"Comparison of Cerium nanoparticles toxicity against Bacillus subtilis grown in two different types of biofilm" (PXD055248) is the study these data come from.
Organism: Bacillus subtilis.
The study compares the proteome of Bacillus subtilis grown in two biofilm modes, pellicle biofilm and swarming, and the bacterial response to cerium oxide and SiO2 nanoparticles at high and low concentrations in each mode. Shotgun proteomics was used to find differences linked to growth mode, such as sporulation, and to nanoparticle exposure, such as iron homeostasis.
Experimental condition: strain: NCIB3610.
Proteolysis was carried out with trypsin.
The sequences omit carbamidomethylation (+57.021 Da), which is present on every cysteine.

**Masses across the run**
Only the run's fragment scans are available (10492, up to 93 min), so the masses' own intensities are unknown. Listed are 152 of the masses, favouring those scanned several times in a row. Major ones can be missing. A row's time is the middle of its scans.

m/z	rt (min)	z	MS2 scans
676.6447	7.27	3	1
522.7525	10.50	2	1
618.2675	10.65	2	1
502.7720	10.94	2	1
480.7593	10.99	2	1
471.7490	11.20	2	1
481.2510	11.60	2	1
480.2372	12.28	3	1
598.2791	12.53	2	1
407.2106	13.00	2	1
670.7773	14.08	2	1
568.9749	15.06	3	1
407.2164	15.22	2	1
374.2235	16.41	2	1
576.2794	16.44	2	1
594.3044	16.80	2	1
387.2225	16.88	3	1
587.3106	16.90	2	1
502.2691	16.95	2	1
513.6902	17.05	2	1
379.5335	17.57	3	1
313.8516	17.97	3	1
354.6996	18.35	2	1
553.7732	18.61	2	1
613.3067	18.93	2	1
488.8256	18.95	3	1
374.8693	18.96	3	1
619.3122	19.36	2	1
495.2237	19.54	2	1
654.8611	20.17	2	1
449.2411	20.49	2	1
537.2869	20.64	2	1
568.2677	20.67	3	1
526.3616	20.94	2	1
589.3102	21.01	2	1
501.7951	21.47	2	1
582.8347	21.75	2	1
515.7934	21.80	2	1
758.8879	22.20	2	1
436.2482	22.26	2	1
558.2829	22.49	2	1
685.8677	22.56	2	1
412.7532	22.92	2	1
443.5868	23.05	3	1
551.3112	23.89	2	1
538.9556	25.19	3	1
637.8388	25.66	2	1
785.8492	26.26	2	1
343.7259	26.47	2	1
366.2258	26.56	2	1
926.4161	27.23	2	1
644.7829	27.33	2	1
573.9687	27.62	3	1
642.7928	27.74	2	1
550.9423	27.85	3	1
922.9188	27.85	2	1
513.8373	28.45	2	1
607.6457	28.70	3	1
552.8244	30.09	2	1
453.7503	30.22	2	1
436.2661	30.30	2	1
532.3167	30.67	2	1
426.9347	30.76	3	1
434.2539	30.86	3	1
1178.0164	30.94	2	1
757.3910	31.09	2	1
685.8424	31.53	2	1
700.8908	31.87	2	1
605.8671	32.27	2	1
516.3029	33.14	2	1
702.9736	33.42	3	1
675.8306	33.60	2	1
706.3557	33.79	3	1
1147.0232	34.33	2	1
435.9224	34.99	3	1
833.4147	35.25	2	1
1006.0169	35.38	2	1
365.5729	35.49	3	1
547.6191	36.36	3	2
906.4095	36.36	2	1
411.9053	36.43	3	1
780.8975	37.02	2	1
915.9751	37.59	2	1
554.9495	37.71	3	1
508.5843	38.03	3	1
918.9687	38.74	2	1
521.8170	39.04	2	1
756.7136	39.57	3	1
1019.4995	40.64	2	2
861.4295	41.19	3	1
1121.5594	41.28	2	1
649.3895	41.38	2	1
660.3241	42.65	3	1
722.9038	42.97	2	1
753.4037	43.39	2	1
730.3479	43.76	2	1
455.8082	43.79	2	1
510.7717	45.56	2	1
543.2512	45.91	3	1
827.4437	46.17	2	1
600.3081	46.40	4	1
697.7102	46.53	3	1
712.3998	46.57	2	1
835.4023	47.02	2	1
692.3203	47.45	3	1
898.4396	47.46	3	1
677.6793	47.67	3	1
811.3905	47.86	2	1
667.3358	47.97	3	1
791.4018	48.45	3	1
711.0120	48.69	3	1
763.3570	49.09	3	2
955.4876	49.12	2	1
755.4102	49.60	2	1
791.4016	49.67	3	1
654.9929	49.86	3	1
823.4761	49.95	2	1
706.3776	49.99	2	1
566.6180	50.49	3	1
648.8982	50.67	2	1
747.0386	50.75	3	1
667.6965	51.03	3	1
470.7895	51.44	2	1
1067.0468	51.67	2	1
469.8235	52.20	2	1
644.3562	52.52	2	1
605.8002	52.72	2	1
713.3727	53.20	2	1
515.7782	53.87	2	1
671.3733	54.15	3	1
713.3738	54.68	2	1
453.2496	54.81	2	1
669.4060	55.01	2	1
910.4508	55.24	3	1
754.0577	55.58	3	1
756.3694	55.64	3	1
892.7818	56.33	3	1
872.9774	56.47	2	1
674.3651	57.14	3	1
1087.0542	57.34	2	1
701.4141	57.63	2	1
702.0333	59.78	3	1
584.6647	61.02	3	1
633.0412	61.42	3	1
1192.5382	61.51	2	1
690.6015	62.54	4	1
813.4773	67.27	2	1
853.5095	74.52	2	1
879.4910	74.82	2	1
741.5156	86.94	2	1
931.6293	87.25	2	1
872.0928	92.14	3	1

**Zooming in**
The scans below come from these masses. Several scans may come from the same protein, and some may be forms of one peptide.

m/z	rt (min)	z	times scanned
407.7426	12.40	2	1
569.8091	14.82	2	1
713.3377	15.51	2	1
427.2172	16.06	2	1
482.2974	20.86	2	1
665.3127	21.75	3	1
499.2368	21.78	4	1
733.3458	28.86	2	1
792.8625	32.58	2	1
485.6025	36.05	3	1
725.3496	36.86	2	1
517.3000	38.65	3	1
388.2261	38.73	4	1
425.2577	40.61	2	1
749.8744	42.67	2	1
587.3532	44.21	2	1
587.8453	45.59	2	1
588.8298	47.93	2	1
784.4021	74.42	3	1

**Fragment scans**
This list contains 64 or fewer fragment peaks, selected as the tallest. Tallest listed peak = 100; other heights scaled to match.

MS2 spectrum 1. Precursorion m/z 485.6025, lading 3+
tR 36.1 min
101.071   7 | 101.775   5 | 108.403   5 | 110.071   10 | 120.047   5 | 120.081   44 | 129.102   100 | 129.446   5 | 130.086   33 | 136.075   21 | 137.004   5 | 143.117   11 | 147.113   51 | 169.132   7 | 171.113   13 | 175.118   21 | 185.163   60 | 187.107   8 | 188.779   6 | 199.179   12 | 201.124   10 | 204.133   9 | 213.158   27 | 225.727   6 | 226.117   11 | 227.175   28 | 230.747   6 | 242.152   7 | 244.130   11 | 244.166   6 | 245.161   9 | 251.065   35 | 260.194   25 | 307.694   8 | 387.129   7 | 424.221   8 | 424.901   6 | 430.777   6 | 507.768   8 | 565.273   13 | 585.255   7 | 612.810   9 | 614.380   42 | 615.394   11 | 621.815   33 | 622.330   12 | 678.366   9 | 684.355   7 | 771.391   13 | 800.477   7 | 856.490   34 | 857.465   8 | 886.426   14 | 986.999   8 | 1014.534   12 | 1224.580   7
Fragment ions: y1 at 147.113 | y3 at 424.221 | y6 at 771.391 | y7 at 886.426 | y8 at 1014.534 | y8 2+ at 507.768 | y9 2+ at 565.273 | y10 2+ at 621.815 | y11 2+ at 678.366 | b2 at 213.158 | y1-H2O at 129.102 | y1-NH3 at 130.086 | y10-H2O 2+ at 612.810 | a2 at 185.163 | immonium F at 120.081 | immonium Y at 136.075
Peptide call: VLLDKDSFINYK
Conf.: 0.99

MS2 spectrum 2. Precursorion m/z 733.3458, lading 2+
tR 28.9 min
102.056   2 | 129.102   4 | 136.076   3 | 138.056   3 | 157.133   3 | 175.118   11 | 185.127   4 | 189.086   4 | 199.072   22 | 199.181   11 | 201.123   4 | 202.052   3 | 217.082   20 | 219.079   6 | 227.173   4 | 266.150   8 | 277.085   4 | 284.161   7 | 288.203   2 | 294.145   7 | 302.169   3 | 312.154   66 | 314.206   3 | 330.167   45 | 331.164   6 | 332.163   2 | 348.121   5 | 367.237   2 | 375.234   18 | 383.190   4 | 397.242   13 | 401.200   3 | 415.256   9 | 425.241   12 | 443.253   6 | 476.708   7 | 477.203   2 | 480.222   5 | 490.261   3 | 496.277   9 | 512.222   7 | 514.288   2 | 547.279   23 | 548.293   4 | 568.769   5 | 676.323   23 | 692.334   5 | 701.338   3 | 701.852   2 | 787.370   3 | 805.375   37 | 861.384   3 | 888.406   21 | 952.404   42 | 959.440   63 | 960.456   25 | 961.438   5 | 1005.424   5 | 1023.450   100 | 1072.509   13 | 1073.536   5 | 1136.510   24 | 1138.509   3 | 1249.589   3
Fragment ions: y1 at 175.118 | y2 at 288.203 | y3 at 375.234 | y4 at 490.261 | y5 at 547.279 | y6 at 676.323 | y7 at 805.375 | y8 at 952.404 | y8 2+ at 476.708 | y9 at 1023.450 | y9 2+ at 512.222 | y10 at 1136.510 | y10 2+ at 568.769 | y11 at 1249.589 | b2 at 217.082 | b3 at 330.167 | b4 at 443.253 | b5 at 514.288 | y7-H2O at 787.370 | y8-CH4SO at 888.406 | y9-CH4SO at 959.440 | y9-H2O at 1005.424 | y9-CH4SO 2+ at 480.222 | b2-H2O at 199.072 | b3-H2O at 312.154 | b4-H2O at 425.241 | b5-H2O at 496.277 | a1 at 102.056 | a2 at 189.086 | a3 at 302.169 | a4 at 415.256 | internal IA-CO at 157.133 | internal IA at 185.127 | internal LI-CO at 199.181 | internal SL at 201.123 | internal AM[Oxidation] at 219.079 | internal LI at 227.173 | internal M[Oxidation]E at 277.085 | internal SLI at 314.206 | internal IAM[Oxidation] at 332.163 | internal AM[Oxidation]E at 348.121
Peptide call: ESLIAM[Oxidation]EEGDSLR
Conf.: 0.99

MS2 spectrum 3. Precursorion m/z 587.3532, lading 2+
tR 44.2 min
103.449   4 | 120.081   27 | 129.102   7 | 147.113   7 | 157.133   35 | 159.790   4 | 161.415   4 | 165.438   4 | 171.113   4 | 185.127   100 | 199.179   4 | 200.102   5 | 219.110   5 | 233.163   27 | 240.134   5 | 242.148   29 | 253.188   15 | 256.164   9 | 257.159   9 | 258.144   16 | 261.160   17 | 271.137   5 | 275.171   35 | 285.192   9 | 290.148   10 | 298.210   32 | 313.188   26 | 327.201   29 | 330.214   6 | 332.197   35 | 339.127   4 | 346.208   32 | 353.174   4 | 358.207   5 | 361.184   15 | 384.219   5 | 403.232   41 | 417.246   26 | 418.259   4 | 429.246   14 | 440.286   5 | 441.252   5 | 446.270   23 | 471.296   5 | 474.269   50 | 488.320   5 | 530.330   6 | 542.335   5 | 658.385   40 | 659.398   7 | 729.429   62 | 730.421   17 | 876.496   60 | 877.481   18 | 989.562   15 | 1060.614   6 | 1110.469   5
Fragment ions: y1 at 147.113 | y2 at 275.171 | y3 at 346.208 | y4 at 417.246 | y5 at 530.330 | y7 at 658.385 | y8 at 729.429 | y9 at 876.496 | y10 at 989.562 | y11 at 1060.614 | b2 at 185.127 | b3 at 298.210 | y1-H2O at 129.102 | y2-H2O at 257.159 | y2-NH3 at 258.144 | a2 at 157.133 | internal GL at 171.113 | internal AQ at 200.102 | internal FA at 219.110 | internal LF-CO at 233.163 | internal AGL at 242.148 | internal LAA at 256.164 | internal LF at 261.160 | internal FAA at 290.148 | internal AAGL at 313.188 | internal ALF at 332.197 | internal ALFA at 403.232 | immonium F at 120.081
Peptide call: IALFAAGLAAQK
Conf.: 0.99

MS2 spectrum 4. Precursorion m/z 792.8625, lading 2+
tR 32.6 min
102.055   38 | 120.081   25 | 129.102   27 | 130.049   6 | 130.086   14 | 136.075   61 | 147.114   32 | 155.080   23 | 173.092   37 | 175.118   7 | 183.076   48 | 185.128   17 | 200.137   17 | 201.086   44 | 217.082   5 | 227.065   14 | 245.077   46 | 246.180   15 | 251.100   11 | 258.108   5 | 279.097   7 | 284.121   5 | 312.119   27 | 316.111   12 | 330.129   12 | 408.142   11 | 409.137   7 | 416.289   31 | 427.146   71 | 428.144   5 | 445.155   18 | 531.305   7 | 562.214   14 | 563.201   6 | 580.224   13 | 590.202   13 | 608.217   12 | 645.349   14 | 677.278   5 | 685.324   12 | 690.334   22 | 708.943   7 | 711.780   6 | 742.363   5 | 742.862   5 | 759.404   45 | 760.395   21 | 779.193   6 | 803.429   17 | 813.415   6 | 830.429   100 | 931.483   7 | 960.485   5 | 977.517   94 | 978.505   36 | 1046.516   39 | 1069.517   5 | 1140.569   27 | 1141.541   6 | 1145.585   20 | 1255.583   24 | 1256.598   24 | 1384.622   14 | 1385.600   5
Fragment ions: y1 at 147.114 | y2 at 246.180 | y4 at 416.289 | y5 at 531.305 | y6 at 645.349 | y7 at 759.404 | y8 at 830.429 | y9 at 977.517 | y10 at 1140.569 | y11 at 1255.583 | y12 at 1384.622 | b2 at 201.086 | b3 at 330.129 | b4 at 445.155 | b5 at 608.217 | y1-H2O at 129.102 | y1-NH3 at 130.086 | y7-NH3 at 742.363 | y8-NH3 at 813.415 | y9-NH3 at 960.485 | b2-H2O at 183.076 | b3-H2O at 312.119 | b4-H2O at 427.146 | b5-H2O at 590.202 | a1 at 102.055 | a2 at 173.092 | a5 at 580.224 | internal ED-CO at 217.082 | internal ED-H2O at 227.065 | internal ED at 245.077 | internal DY-CO at 251.100 | internal DY at 279.097 | internal AED at 316.111 | immonium F at 120.081 | immonium Y at 136.075
Peptide call: EAEDYFANNDGLVK
Conf.: 0.99

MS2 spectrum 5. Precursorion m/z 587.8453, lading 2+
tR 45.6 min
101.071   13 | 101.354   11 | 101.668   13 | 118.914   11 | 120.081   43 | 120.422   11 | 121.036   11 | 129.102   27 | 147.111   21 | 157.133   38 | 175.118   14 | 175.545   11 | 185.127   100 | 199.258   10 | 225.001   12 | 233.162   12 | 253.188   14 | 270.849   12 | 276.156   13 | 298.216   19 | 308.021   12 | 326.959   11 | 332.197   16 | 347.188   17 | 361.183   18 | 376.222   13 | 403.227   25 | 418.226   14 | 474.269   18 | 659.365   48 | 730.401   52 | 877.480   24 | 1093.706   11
Relative to scan 3, the neutral mass is about 0.98 Da heavier. Recurring here: that scan's b2, b3 and y1. Moved by the same mass: scan 3's y2 to 276.156, y3 to 347.188, y4 to 418.226, y7 to 659.365, y8 to 730.401.
Fragment ions: y1 at 147.111 | y2 at 276.156 | y3 at 347.188 | y4 at 418.226 | y7 at 659.365 | y8 at 730.401 | y9 at 877.480 | b2 at 185.127 | b3 at 298.216 | y1-H2O at 129.102 | a2 at 157.133 | internal ALFA at 403.227 | immonium F at 120.081
Peptide call: IALFAAGLAAQ[Deamidated]K
Conf.: 0.99

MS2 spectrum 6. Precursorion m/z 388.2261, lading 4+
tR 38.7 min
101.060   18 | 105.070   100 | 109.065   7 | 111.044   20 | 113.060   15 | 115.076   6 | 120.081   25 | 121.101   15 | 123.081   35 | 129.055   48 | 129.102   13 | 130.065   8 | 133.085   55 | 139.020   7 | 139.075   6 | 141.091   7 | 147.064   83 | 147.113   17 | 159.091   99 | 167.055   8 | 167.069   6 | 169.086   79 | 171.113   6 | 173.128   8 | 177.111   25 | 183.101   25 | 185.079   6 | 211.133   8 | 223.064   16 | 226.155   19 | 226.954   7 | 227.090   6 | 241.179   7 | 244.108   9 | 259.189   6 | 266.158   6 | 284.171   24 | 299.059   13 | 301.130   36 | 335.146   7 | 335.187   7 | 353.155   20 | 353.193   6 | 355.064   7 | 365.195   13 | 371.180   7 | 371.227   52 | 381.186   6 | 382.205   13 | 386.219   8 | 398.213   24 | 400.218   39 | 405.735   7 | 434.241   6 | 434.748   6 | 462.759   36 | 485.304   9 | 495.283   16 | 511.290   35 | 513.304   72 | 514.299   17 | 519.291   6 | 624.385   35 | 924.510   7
Fragment ions: y1 at 147.113 | y2 at 284.171 | y3 at 398.213 | y4 at 511.290 | y5 at 624.385 | y6 2+ at 405.735 | y7 2+ at 434.241 | y8 at 924.510 | y8 2+ at 462.759 | y9 2+ at 519.291 | b2 at 226.155 | b4 at 400.218 | b5 at 513.304 | y1-H2O at 129.102 | y3-NH3 at 381.186 | b2-NH3 2+ at 105.070 | b4-H2O at 382.205 | a5 at 485.304 | internal GGW at 301.130 | internal INH at 365.195 | internal SILG at 371.227 | immonium W at 159.091
Peptide call: KPSSILGGWIINHK
Conf.: 0.99

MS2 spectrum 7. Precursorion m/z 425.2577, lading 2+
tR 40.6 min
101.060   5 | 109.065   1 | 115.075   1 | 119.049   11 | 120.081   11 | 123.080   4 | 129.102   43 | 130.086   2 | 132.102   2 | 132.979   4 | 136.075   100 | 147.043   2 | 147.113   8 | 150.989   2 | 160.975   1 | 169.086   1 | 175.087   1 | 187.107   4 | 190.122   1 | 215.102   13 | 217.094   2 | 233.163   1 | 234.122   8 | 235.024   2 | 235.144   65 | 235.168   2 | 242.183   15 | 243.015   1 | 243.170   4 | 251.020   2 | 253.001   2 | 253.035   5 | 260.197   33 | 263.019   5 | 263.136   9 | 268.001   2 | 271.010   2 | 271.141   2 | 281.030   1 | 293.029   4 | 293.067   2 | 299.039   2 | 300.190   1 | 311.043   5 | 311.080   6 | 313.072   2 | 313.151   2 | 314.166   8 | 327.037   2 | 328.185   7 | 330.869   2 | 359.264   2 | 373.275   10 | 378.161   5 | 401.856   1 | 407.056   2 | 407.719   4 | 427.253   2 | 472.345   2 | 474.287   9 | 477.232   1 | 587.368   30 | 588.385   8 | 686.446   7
Fragment ions: y1 at 132.102 | y2 at 260.197 | y3 at 373.275 | y4 at 472.345 | y5 at 587.368 | y6 at 686.446 | b2 at 263.136 | b3 at 378.161 | b4 at 477.232 | y2-H2O at 242.183 | y2-NH3 at 243.170 | a2 at 235.144 | internal VD-CO at 187.107 | internal VD at 215.102 | internal VDV at 314.166 | internal DVI at 328.185 | internal VDVI at 427.253 | immonium Y at 136.075
Peptide call: YVDVIKL
Conf.: 0.99

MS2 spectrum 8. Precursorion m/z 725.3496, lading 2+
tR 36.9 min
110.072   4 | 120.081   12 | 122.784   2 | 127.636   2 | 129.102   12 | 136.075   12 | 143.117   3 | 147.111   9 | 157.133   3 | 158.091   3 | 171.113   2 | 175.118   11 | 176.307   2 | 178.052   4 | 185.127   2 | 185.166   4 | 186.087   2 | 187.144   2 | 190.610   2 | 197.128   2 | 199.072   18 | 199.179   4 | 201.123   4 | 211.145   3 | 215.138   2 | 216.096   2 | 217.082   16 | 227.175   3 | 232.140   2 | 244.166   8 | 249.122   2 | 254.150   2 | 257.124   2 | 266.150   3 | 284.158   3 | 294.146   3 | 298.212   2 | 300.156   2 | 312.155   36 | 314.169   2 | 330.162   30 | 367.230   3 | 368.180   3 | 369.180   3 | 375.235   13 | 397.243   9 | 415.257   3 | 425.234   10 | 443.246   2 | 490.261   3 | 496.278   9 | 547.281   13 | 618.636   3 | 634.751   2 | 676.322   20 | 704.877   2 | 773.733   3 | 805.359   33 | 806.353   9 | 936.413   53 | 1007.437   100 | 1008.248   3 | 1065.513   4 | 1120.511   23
Compared with scan 2, the neutral mass is about 15.99 Da lighter. Shared peaks include scan 2's b3, b4, y1, y3, y4, y5, y6 and y7. Shifted by that mass: scan 2's y8 to 936.413, y9 to 1007.437, y10 to 1120.511.
Fragment ions: y1 at 175.118 | y3 at 375.235 | y4 at 490.261 | y5 at 547.281 | y6 at 676.322 | y7 at 805.359 | y8 at 936.413 | y9 at 1007.437 | y10 at 1120.511 | b2 at 217.082 | b3 at 330.162 | b4 at 443.246 | y1-NH3 at 158.091 | b2-H2O at 199.072 | b3-H2O at 312.155 | b4-H2O at 425.234 | b5-H2O at 496.278 | internal IA-CO at 157.133 | internal IA at 185.127 | internal LI-CO at 199.179 | internal SL at 201.123 | internal LI at 227.175 | internal LIA at 298.212
Peptide call: ESLIAMEEGDSLR
Conf.: 0.99

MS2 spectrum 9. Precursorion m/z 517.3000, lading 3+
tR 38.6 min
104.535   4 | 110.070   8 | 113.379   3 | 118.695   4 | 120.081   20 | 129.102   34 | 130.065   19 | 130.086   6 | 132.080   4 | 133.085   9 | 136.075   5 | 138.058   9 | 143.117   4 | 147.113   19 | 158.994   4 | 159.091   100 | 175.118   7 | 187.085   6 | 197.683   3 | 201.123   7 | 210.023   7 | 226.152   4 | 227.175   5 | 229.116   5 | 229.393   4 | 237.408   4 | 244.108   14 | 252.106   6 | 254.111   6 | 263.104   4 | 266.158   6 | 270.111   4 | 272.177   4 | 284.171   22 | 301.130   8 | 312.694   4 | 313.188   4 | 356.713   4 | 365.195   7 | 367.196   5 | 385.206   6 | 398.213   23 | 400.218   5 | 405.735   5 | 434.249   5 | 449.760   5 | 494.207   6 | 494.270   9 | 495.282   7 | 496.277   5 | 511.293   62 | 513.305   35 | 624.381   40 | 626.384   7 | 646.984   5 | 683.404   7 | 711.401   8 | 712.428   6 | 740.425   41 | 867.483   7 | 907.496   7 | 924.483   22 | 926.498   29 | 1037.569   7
Same neutral mass as scan 6, at another charge and at about the same time. Shared peaks include scan 6's b5, y1, y2, y3, y4, y5, y6 2+ and y7 2+.
Fragment ions: y1 at 147.113 | y2 at 284.171 | y3 at 398.213 | y4 at 511.293 | y5 at 624.381 | y5 2+ at 312.694 | y6 2+ at 405.735 | y7 at 867.483 | y7 2+ at 434.249 | y9 at 1037.569 | y13 2+ at 711.401 | b2 at 226.152 | b3 at 313.188 | b4 at 400.218 | b5 at 513.305 | b6 at 626.384 | b7 at 683.404 | b8 at 740.425 | b9 at 926.498 | y1-H2O at 129.102 | y1-NH3 at 130.086 | y2-H2O at 266.158 | y4-NH3 at 494.270 | y8-NH3 at 907.496 | b5-NH3 at 496.277 | internal SI at 201.123 | internal IL at 227.175 | internal GW at 244.108 | internal NH at 252.106 | internal GGW at 301.130 | internal INH at 365.195 | internal PSSI at 385.206 | immonium H at 110.070 | immonium W at 159.091
Peptide call: KPSSILGGWIINHK
Conf.: 0.99

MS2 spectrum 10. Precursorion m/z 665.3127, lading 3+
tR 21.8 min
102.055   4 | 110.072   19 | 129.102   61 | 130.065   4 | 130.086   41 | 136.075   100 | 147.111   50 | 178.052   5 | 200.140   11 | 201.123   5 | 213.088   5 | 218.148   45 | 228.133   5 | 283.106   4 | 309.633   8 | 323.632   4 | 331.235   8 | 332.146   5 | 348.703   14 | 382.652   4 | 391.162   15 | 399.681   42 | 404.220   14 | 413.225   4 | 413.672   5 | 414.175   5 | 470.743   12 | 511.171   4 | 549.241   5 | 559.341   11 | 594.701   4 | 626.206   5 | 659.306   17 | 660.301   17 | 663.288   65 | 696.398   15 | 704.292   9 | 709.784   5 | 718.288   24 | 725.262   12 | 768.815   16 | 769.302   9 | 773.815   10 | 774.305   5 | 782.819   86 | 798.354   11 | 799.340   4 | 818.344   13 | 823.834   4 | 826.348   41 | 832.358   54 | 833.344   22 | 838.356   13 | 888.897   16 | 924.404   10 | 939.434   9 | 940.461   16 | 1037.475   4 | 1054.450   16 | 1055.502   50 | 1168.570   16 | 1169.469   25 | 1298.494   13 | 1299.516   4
Fragment ions: y1 at 147.111 | y2 at 218.148 | y3 at 331.235 | y5 at 559.341 | y6 at 696.398 | y6 2+ at 348.703 | y7 2+ at 413.225 | y8 at 940.461 | y8 2+ at 470.743 | y9 at 1055.502 | y10 at 1168.570 | b4 at 549.241 | b5 at 663.288 | b5 2+ at 332.146 | b6 at 826.348 | b6 2+ at 413.672 | b7 at 939.434 | b8 at 1054.450 | b9 at 1169.469 | b11 2+ at 718.288 | b12 2+ at 782.819 | b13 2+ at 832.358 | b14 2+ at 888.897 | b15 2+ at 924.404 | y1-H2O at 129.102 | y1-NH3 at 130.086 | y2-H2O at 200.140 | y2-NH3 at 201.123 | y7-H2O 2+ at 404.220 | y9-H2O at 1037.475 | b5-NH3 2+ at 323.632 | b11-NH3 2+ at 709.784 | b12-H2O 2+ at 773.815 | b12-NH3 2+ at 774.305 | b13-NH3 2+ at 823.834 | a6 at 798.354 | parent-H2O 3+ at 659.306 | immonium E at 102.055 | immonium H at 110.072 | immonium Y at 136.075 | b6 2+ M+1 at 414.175
Peptide call: YRDNNYLDDEHEVIAK
Conf.: 0.99

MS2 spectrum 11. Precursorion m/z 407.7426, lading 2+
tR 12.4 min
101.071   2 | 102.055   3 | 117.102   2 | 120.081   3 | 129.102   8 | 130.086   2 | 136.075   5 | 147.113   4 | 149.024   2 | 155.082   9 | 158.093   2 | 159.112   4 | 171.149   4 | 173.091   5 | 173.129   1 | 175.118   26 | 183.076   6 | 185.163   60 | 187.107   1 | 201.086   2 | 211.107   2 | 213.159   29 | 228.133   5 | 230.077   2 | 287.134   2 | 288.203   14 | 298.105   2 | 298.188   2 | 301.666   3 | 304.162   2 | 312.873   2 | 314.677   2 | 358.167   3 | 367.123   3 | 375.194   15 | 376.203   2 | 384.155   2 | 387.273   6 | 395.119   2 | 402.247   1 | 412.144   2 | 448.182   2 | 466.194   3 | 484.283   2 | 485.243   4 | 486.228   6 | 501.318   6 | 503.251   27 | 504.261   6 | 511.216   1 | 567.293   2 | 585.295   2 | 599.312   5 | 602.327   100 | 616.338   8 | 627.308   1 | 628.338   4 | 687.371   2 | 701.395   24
Fragment ions: y1 at 175.118 | y2 at 304.162 | y3 at 375.194 | y4 at 503.251 | y5 at 602.327 | y5 2+ at 301.666 | y6 at 701.395 | b2 at 213.159 | y1-NH3 at 158.093 | y2-NH3 at 287.134 | y3-NH3 at 358.167 | y4-H2O at 485.243 | y4-NH3 at 486.228 | y5-NH3 at 585.295 | a2 at 185.163 | internal AE-CO at 173.091 | internal AE-H2O at 183.076 | internal AE at 201.086 | internal VQ at 228.133 | immonium Q at 101.071 | immonium E at 102.055
Peptide call: IVVQAER
Conf.: 0.99

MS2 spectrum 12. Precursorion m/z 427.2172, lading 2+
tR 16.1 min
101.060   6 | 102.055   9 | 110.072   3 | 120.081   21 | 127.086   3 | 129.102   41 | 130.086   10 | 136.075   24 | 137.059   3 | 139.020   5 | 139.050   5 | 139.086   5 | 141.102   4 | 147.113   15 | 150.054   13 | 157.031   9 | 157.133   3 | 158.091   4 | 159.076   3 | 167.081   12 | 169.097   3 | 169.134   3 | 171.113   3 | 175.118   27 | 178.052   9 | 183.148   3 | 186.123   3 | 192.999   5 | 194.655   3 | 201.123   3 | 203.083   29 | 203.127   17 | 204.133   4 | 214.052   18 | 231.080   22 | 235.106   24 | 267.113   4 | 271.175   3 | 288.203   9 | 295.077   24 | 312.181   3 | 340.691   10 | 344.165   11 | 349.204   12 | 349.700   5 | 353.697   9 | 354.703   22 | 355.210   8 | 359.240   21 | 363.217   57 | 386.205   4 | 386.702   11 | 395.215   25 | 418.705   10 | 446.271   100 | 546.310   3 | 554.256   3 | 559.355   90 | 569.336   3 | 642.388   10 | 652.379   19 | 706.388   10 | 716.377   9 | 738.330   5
Fragment ions: y1 at 175.118 | y2 at 288.203 | y3 at 359.240 | y4 at 446.271 | y5 at 559.355 | y6 at 706.388 | y6 2+ at 353.697 | b2 at 295.077 | y1-NH3 at 158.091 | y2-NH3 at 271.175 | y6-CH4SO at 642.388 | b2-CH4SO at 231.080 | b3-CH4SO at 344.165 | parent-CH4SO 2+ at 395.215 | parent-NH3 2+ at 418.705
Peptide call: M[Oxidation]M[Oxidation]LSALR
Conf.: 0.99

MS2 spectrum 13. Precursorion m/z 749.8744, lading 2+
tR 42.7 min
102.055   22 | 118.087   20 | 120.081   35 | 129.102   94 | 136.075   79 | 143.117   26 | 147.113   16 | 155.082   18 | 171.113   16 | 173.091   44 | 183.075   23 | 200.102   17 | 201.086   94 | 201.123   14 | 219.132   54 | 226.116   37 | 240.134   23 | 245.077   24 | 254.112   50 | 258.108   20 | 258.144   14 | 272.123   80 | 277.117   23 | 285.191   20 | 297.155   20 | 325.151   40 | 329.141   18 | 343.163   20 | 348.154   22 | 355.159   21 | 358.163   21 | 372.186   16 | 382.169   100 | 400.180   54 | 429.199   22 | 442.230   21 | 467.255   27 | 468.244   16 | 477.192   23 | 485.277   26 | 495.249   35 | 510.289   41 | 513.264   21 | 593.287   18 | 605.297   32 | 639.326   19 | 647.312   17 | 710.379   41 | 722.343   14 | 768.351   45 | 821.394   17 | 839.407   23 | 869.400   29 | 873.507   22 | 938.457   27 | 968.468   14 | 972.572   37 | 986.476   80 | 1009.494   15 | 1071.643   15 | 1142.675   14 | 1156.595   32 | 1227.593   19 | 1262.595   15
Fragment ions: y1 at 118.087 | y2 at 219.132 | y4 at 510.289 | y5 at 639.326 | y7 at 839.407 | y8 at 986.476 | b2 at 201.086 | b3 at 272.123 | b4 at 343.163 | b5 at 400.180 | b6 at 513.264 | y2-H2O at 201.123 | y7-H2O at 821.394 | y8-H2O at 968.468 | b2-H2O at 183.075 | b3-H2O at 254.112 | b4-H2O at 325.151 | b5-H2O at 382.169 | b6-H2O at 495.249 | b12-H2O at 1262.595 | a1 at 102.055 | a2 at 173.091 | a5 at 372.186 | internal GI-CO at 143.117 | internal GI at 171.113 | internal AAG at 200.102 | internal EK-H2O at 240.134 | internal EK at 258.144 | internal FE at 277.117 | internal FEA at 348.154 | internal FEAE at 477.192 | immonium F at 120.081 | immonium Y at 136.075
Peptide call: EAAAGIFEAEKYTV
Conf.: 0.99

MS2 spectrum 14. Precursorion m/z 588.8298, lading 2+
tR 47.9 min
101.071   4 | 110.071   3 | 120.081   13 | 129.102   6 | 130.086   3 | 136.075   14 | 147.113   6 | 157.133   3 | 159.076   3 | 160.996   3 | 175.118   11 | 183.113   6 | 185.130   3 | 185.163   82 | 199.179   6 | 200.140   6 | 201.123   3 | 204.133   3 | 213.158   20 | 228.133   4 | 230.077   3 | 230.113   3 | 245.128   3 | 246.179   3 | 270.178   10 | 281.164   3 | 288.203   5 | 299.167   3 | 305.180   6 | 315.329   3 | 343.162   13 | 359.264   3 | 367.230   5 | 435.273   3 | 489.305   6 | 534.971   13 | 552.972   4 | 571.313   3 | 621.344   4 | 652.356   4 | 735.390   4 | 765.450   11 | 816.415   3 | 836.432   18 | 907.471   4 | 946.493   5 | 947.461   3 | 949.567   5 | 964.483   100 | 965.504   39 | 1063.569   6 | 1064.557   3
Fragment ions: y1 at 175.118 | y2 at 288.203 | y3 at 435.273 | y4 at 621.344 | y5 at 735.390 | y6 at 836.432 | y7 at 907.471 | y8 at 964.483 | y9 at 1063.569 | b2 at 213.158 | b3 at 270.178 | y8-H2O at 946.493 | y8-NH3 at 947.461 | a2 at 185.163 | internal VGA at 228.133 | internal GAT at 230.113 | immonium F at 120.081
Peptide call: LVGATNWFIR
Conf.: 0.99

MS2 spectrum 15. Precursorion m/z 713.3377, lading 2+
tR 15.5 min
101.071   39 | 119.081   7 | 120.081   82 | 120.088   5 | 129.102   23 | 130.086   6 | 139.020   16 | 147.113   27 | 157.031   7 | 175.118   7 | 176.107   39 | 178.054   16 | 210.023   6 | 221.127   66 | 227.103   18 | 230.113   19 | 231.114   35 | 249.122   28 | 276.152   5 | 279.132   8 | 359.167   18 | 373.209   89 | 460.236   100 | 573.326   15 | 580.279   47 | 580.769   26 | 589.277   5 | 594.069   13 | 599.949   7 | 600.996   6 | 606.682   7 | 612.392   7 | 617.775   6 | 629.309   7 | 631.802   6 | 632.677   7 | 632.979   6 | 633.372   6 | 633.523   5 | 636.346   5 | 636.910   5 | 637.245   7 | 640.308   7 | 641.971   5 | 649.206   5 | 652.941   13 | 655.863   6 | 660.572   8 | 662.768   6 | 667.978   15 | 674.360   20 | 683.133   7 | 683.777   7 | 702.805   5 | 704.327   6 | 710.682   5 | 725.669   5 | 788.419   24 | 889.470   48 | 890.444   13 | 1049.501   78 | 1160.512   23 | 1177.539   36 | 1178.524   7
Fragment ions: y1 at 147.113 | y2 at 276.152 | y3 at 373.209 | y4 at 460.236 | y5 at 573.326 | y6 at 674.360 | y7 at 788.419 | y8 at 889.470 | y9 at 1049.501 | y10 at 1177.539 | y10 2+ at 589.277 | b2 at 249.122 | y1-H2O at 129.102 | y1-NH3 at 130.086 | y10-NH3 at 1160.512 | y10-H2O 2+ at 580.279 | y10-NH3 2+ at 580.769 | b2-H2O at 231.114 | b3-H2O at 359.167 | a2 at 221.127 | parent-H2O 2+ at 704.327 | internal PE at 227.103 | internal TQ at 230.113 | immonium Q at 101.071 | immonium F at 120.081
Peptide call: FTQCTNTISPEK
Conf.: 0.99

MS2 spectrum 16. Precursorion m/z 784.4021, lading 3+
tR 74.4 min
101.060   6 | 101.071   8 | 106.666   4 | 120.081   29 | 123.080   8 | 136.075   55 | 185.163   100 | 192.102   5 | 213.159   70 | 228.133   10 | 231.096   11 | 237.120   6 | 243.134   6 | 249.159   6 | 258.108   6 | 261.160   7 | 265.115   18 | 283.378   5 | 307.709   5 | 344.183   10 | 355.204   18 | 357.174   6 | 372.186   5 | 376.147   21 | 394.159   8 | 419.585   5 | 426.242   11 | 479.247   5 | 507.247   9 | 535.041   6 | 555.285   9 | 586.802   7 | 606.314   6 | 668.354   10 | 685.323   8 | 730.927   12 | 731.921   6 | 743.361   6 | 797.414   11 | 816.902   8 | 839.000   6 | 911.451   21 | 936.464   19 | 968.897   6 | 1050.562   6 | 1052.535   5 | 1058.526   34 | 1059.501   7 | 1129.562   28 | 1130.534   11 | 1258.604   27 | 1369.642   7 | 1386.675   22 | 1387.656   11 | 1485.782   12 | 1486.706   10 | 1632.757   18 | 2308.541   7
Fragment ions: y3 at 355.204 | y4 at 426.242 | y5 at 555.285 | y7 at 797.414 | y8 at 911.451 | y9 at 1058.526 | y10 at 1129.562 | y11 at 1258.604 | y12 at 1386.675 | y13 2+ at 743.361 | y14 2+ at 816.902 | b2 at 213.159 | b5 at 606.314 | y12-NH3 at 1369.642 | y12-NH3 2+ at 685.323 | a2 at 185.163 | internal VQ at 228.133 | internal TE at 231.096 | internal EI at 243.134 | internal QE at 258.108 | internal IF at 261.160 | internal YT at 265.115 | internal TEI at 344.183 | internal VQE at 357.174 | internal YTE-H2O at 376.147 | internal YTE at 394.159 | internal LYTE at 507.247 | immonium Q at 101.071 | immonium F at 120.081 | immonium Y at 136.075
Peptide call: VLYTEIFVQEAFNEIEAHAK
Conf.: 0.99

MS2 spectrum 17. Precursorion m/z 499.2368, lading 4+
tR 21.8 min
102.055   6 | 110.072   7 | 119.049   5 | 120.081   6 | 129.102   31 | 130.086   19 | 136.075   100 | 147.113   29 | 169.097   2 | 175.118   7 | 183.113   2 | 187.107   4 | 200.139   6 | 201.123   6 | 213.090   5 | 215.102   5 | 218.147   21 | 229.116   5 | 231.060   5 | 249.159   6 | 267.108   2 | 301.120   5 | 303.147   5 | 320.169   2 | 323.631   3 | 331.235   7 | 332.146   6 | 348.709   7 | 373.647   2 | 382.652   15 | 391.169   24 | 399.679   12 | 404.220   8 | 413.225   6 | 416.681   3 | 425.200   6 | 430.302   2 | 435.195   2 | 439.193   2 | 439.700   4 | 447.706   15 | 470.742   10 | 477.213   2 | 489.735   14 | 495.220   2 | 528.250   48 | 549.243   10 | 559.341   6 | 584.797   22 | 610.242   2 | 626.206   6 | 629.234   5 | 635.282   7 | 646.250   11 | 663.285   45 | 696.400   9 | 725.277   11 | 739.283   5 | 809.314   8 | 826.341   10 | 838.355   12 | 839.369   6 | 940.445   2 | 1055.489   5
Same neutral mass as scan 10, at another charge and at about the same time. The peaks in common include that scan's y2, y3, y5, y6, y6 2+, y7 2+, y8 2+ and y9.
Fragment ions: y1 at 147.113 | y2 at 218.147 | y3 at 331.235 | y4 at 430.302 | y5 at 559.341 | y6 at 696.400 | y6 2+ at 348.709 | y7 2+ at 413.225 | y8 2+ at 470.742 | y9 at 1055.489 | y9 2+ at 528.250 | y10 2+ at 584.797 | b2 at 320.169 | b3 at 435.195 | b4 at 549.243 | b5 at 663.285 | b5 2+ at 332.146 | b6 at 826.341 | y1-H2O at 129.102 | y1-NH3 at 130.086 | y2-H2O at 200.139 | y2-NH3 at 201.123 | y7-H2O 2+ at 404.220 | b2-NH3 at 303.147 | b5-NH3 at 646.250 | b5-NH3 2+ at 323.631 | b6-NH3 at 809.314 | internal LD at 229.116 | internal DD at 231.060 | internal EH at 267.108 | internal EHEV at 495.220 | immonium E at 102.055 | immonium H at 110.072 | immonium Y at 136.075
Peptide call: YRDNNYLDDEHEVIAK
Conf.: 0.99

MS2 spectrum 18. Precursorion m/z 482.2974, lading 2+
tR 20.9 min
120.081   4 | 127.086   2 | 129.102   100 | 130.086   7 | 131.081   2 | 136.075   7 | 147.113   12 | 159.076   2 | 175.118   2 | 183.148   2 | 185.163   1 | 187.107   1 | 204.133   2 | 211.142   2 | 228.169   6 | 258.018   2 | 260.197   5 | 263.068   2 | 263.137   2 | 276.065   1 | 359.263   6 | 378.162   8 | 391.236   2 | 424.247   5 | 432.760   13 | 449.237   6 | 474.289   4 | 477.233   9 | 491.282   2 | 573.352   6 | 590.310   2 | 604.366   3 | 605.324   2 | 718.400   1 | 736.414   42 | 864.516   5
Fragment ions: y1 at 147.113 | y2 at 260.197 | y3 at 359.263 | y4 at 474.289 | y5 at 573.352 | y6 at 736.414 | y7 at 864.516 | y7 2+ at 432.760 | b2 at 228.169 | b3 at 391.236 | b5 at 605.324 | y1-H2O at 129.102 | y1-NH3 at 130.086 | y6-H2O at 718.400 | y7-NH3 2+ at 424.247 | b2-NH3 at 211.142 | internal YV at 263.137 | internal YVD at 378.162 | internal YVDV at 477.233 | immonium Y at 136.075
Peptide call: VKYVDVIK
Conf.: 0.99

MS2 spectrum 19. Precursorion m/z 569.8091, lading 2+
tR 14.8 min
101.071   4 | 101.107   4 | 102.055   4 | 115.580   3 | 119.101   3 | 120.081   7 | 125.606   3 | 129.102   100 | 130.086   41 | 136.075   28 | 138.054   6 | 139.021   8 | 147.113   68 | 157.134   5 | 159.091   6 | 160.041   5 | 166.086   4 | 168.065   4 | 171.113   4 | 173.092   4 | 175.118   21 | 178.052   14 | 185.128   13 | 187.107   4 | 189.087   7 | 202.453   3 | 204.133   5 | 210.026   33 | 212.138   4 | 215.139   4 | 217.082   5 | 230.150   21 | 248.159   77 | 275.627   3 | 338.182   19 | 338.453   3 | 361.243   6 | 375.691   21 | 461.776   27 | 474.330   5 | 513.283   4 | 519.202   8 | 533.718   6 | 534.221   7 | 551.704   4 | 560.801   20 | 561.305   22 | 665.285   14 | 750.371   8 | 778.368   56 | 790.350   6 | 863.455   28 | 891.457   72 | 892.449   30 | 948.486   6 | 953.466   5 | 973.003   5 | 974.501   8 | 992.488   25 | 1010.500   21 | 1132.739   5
Fragment ions: y1 at 147.113 | y2 at 248.159 | y3 at 361.243 | y4 at 474.330 | y7 2+ at 461.776 | b2 at 217.082 | b5 at 665.285 | b6 at 778.368 | b7 at 891.457 | b8 at 992.488 | y1-H2O at 129.102 | y1-NH3 at 130.086 | y2-H2O at 230.150 | b8-H2O at 974.501 | a2 at 189.087 | a7 at 863.455 | parent-H2O 2+ at 560.801 | parent-NH3 2+ at 561.305 | internal IT at 215.139 | immonium K at 101.107 | immonium E at 102.055 | immonium Y at 136.075
Peptide call: SEYREIITK
Conf.: 0.99

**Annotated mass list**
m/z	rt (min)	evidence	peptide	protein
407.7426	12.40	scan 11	IVVQAER	cotE
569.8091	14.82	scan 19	SEYREIITK	cotE
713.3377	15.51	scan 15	FTQCTNTISPEK	cotE
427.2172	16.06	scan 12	M[Oxidation]M[Oxidation]LSALR	fadE
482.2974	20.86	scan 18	VKYVDVIK	cotE
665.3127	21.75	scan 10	YRDNNYLDDEHEVIAK	cotE
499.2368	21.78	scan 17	YRDNNYLDDEHEVIAK	cotE
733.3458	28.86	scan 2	ESLIAM[Oxidation]EEGDSLR	fadE
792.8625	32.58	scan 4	EAEDYFANNDGLVK	aadK
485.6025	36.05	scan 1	VLLDKDSFINYK	aadK
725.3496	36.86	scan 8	ESLIAMEEGDSLR	fadE
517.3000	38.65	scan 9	KPSSILGGWIINHK	cotE
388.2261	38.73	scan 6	KPSSILGGWIINHK	cotE
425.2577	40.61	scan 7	YVDVIKL	cotE
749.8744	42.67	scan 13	EAAAGIFEAEKYTV	fadE
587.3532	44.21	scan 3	IALFAAGLAAQK	fadE
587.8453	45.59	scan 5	IALFAAGLAAQ[Deamidated]K	fadE
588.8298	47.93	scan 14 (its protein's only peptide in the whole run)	LVGATNWFIR	ftsX (rests on one peptide)
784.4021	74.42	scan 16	VLYTEIFVQEAFNEIEAHAK	fadE

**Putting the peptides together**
- Scans 1 and 4: 2 peptides of Aminoglycoside 6-adenylyltransferase (aadK, P17585). These scans cover residues 109-134 of its 284 residues.
- Scans 2, 3, 5, 8, 12, 13 and 16: 5 peptides of Probable acyl-CoA dehydrogenase (fadE, O32176). These scans cover residues 467-478, 526-565 and 581-594 of its 594 residues.
- Scans 6, 7, 9, 10, 11, 15, 17, 18 and 19: 7 peptides of Spore coat protein E (cotE, P14016). These scans cover residues 2-10, 19-44, 81-89, 91-106 and 125-131 of its 181 residues.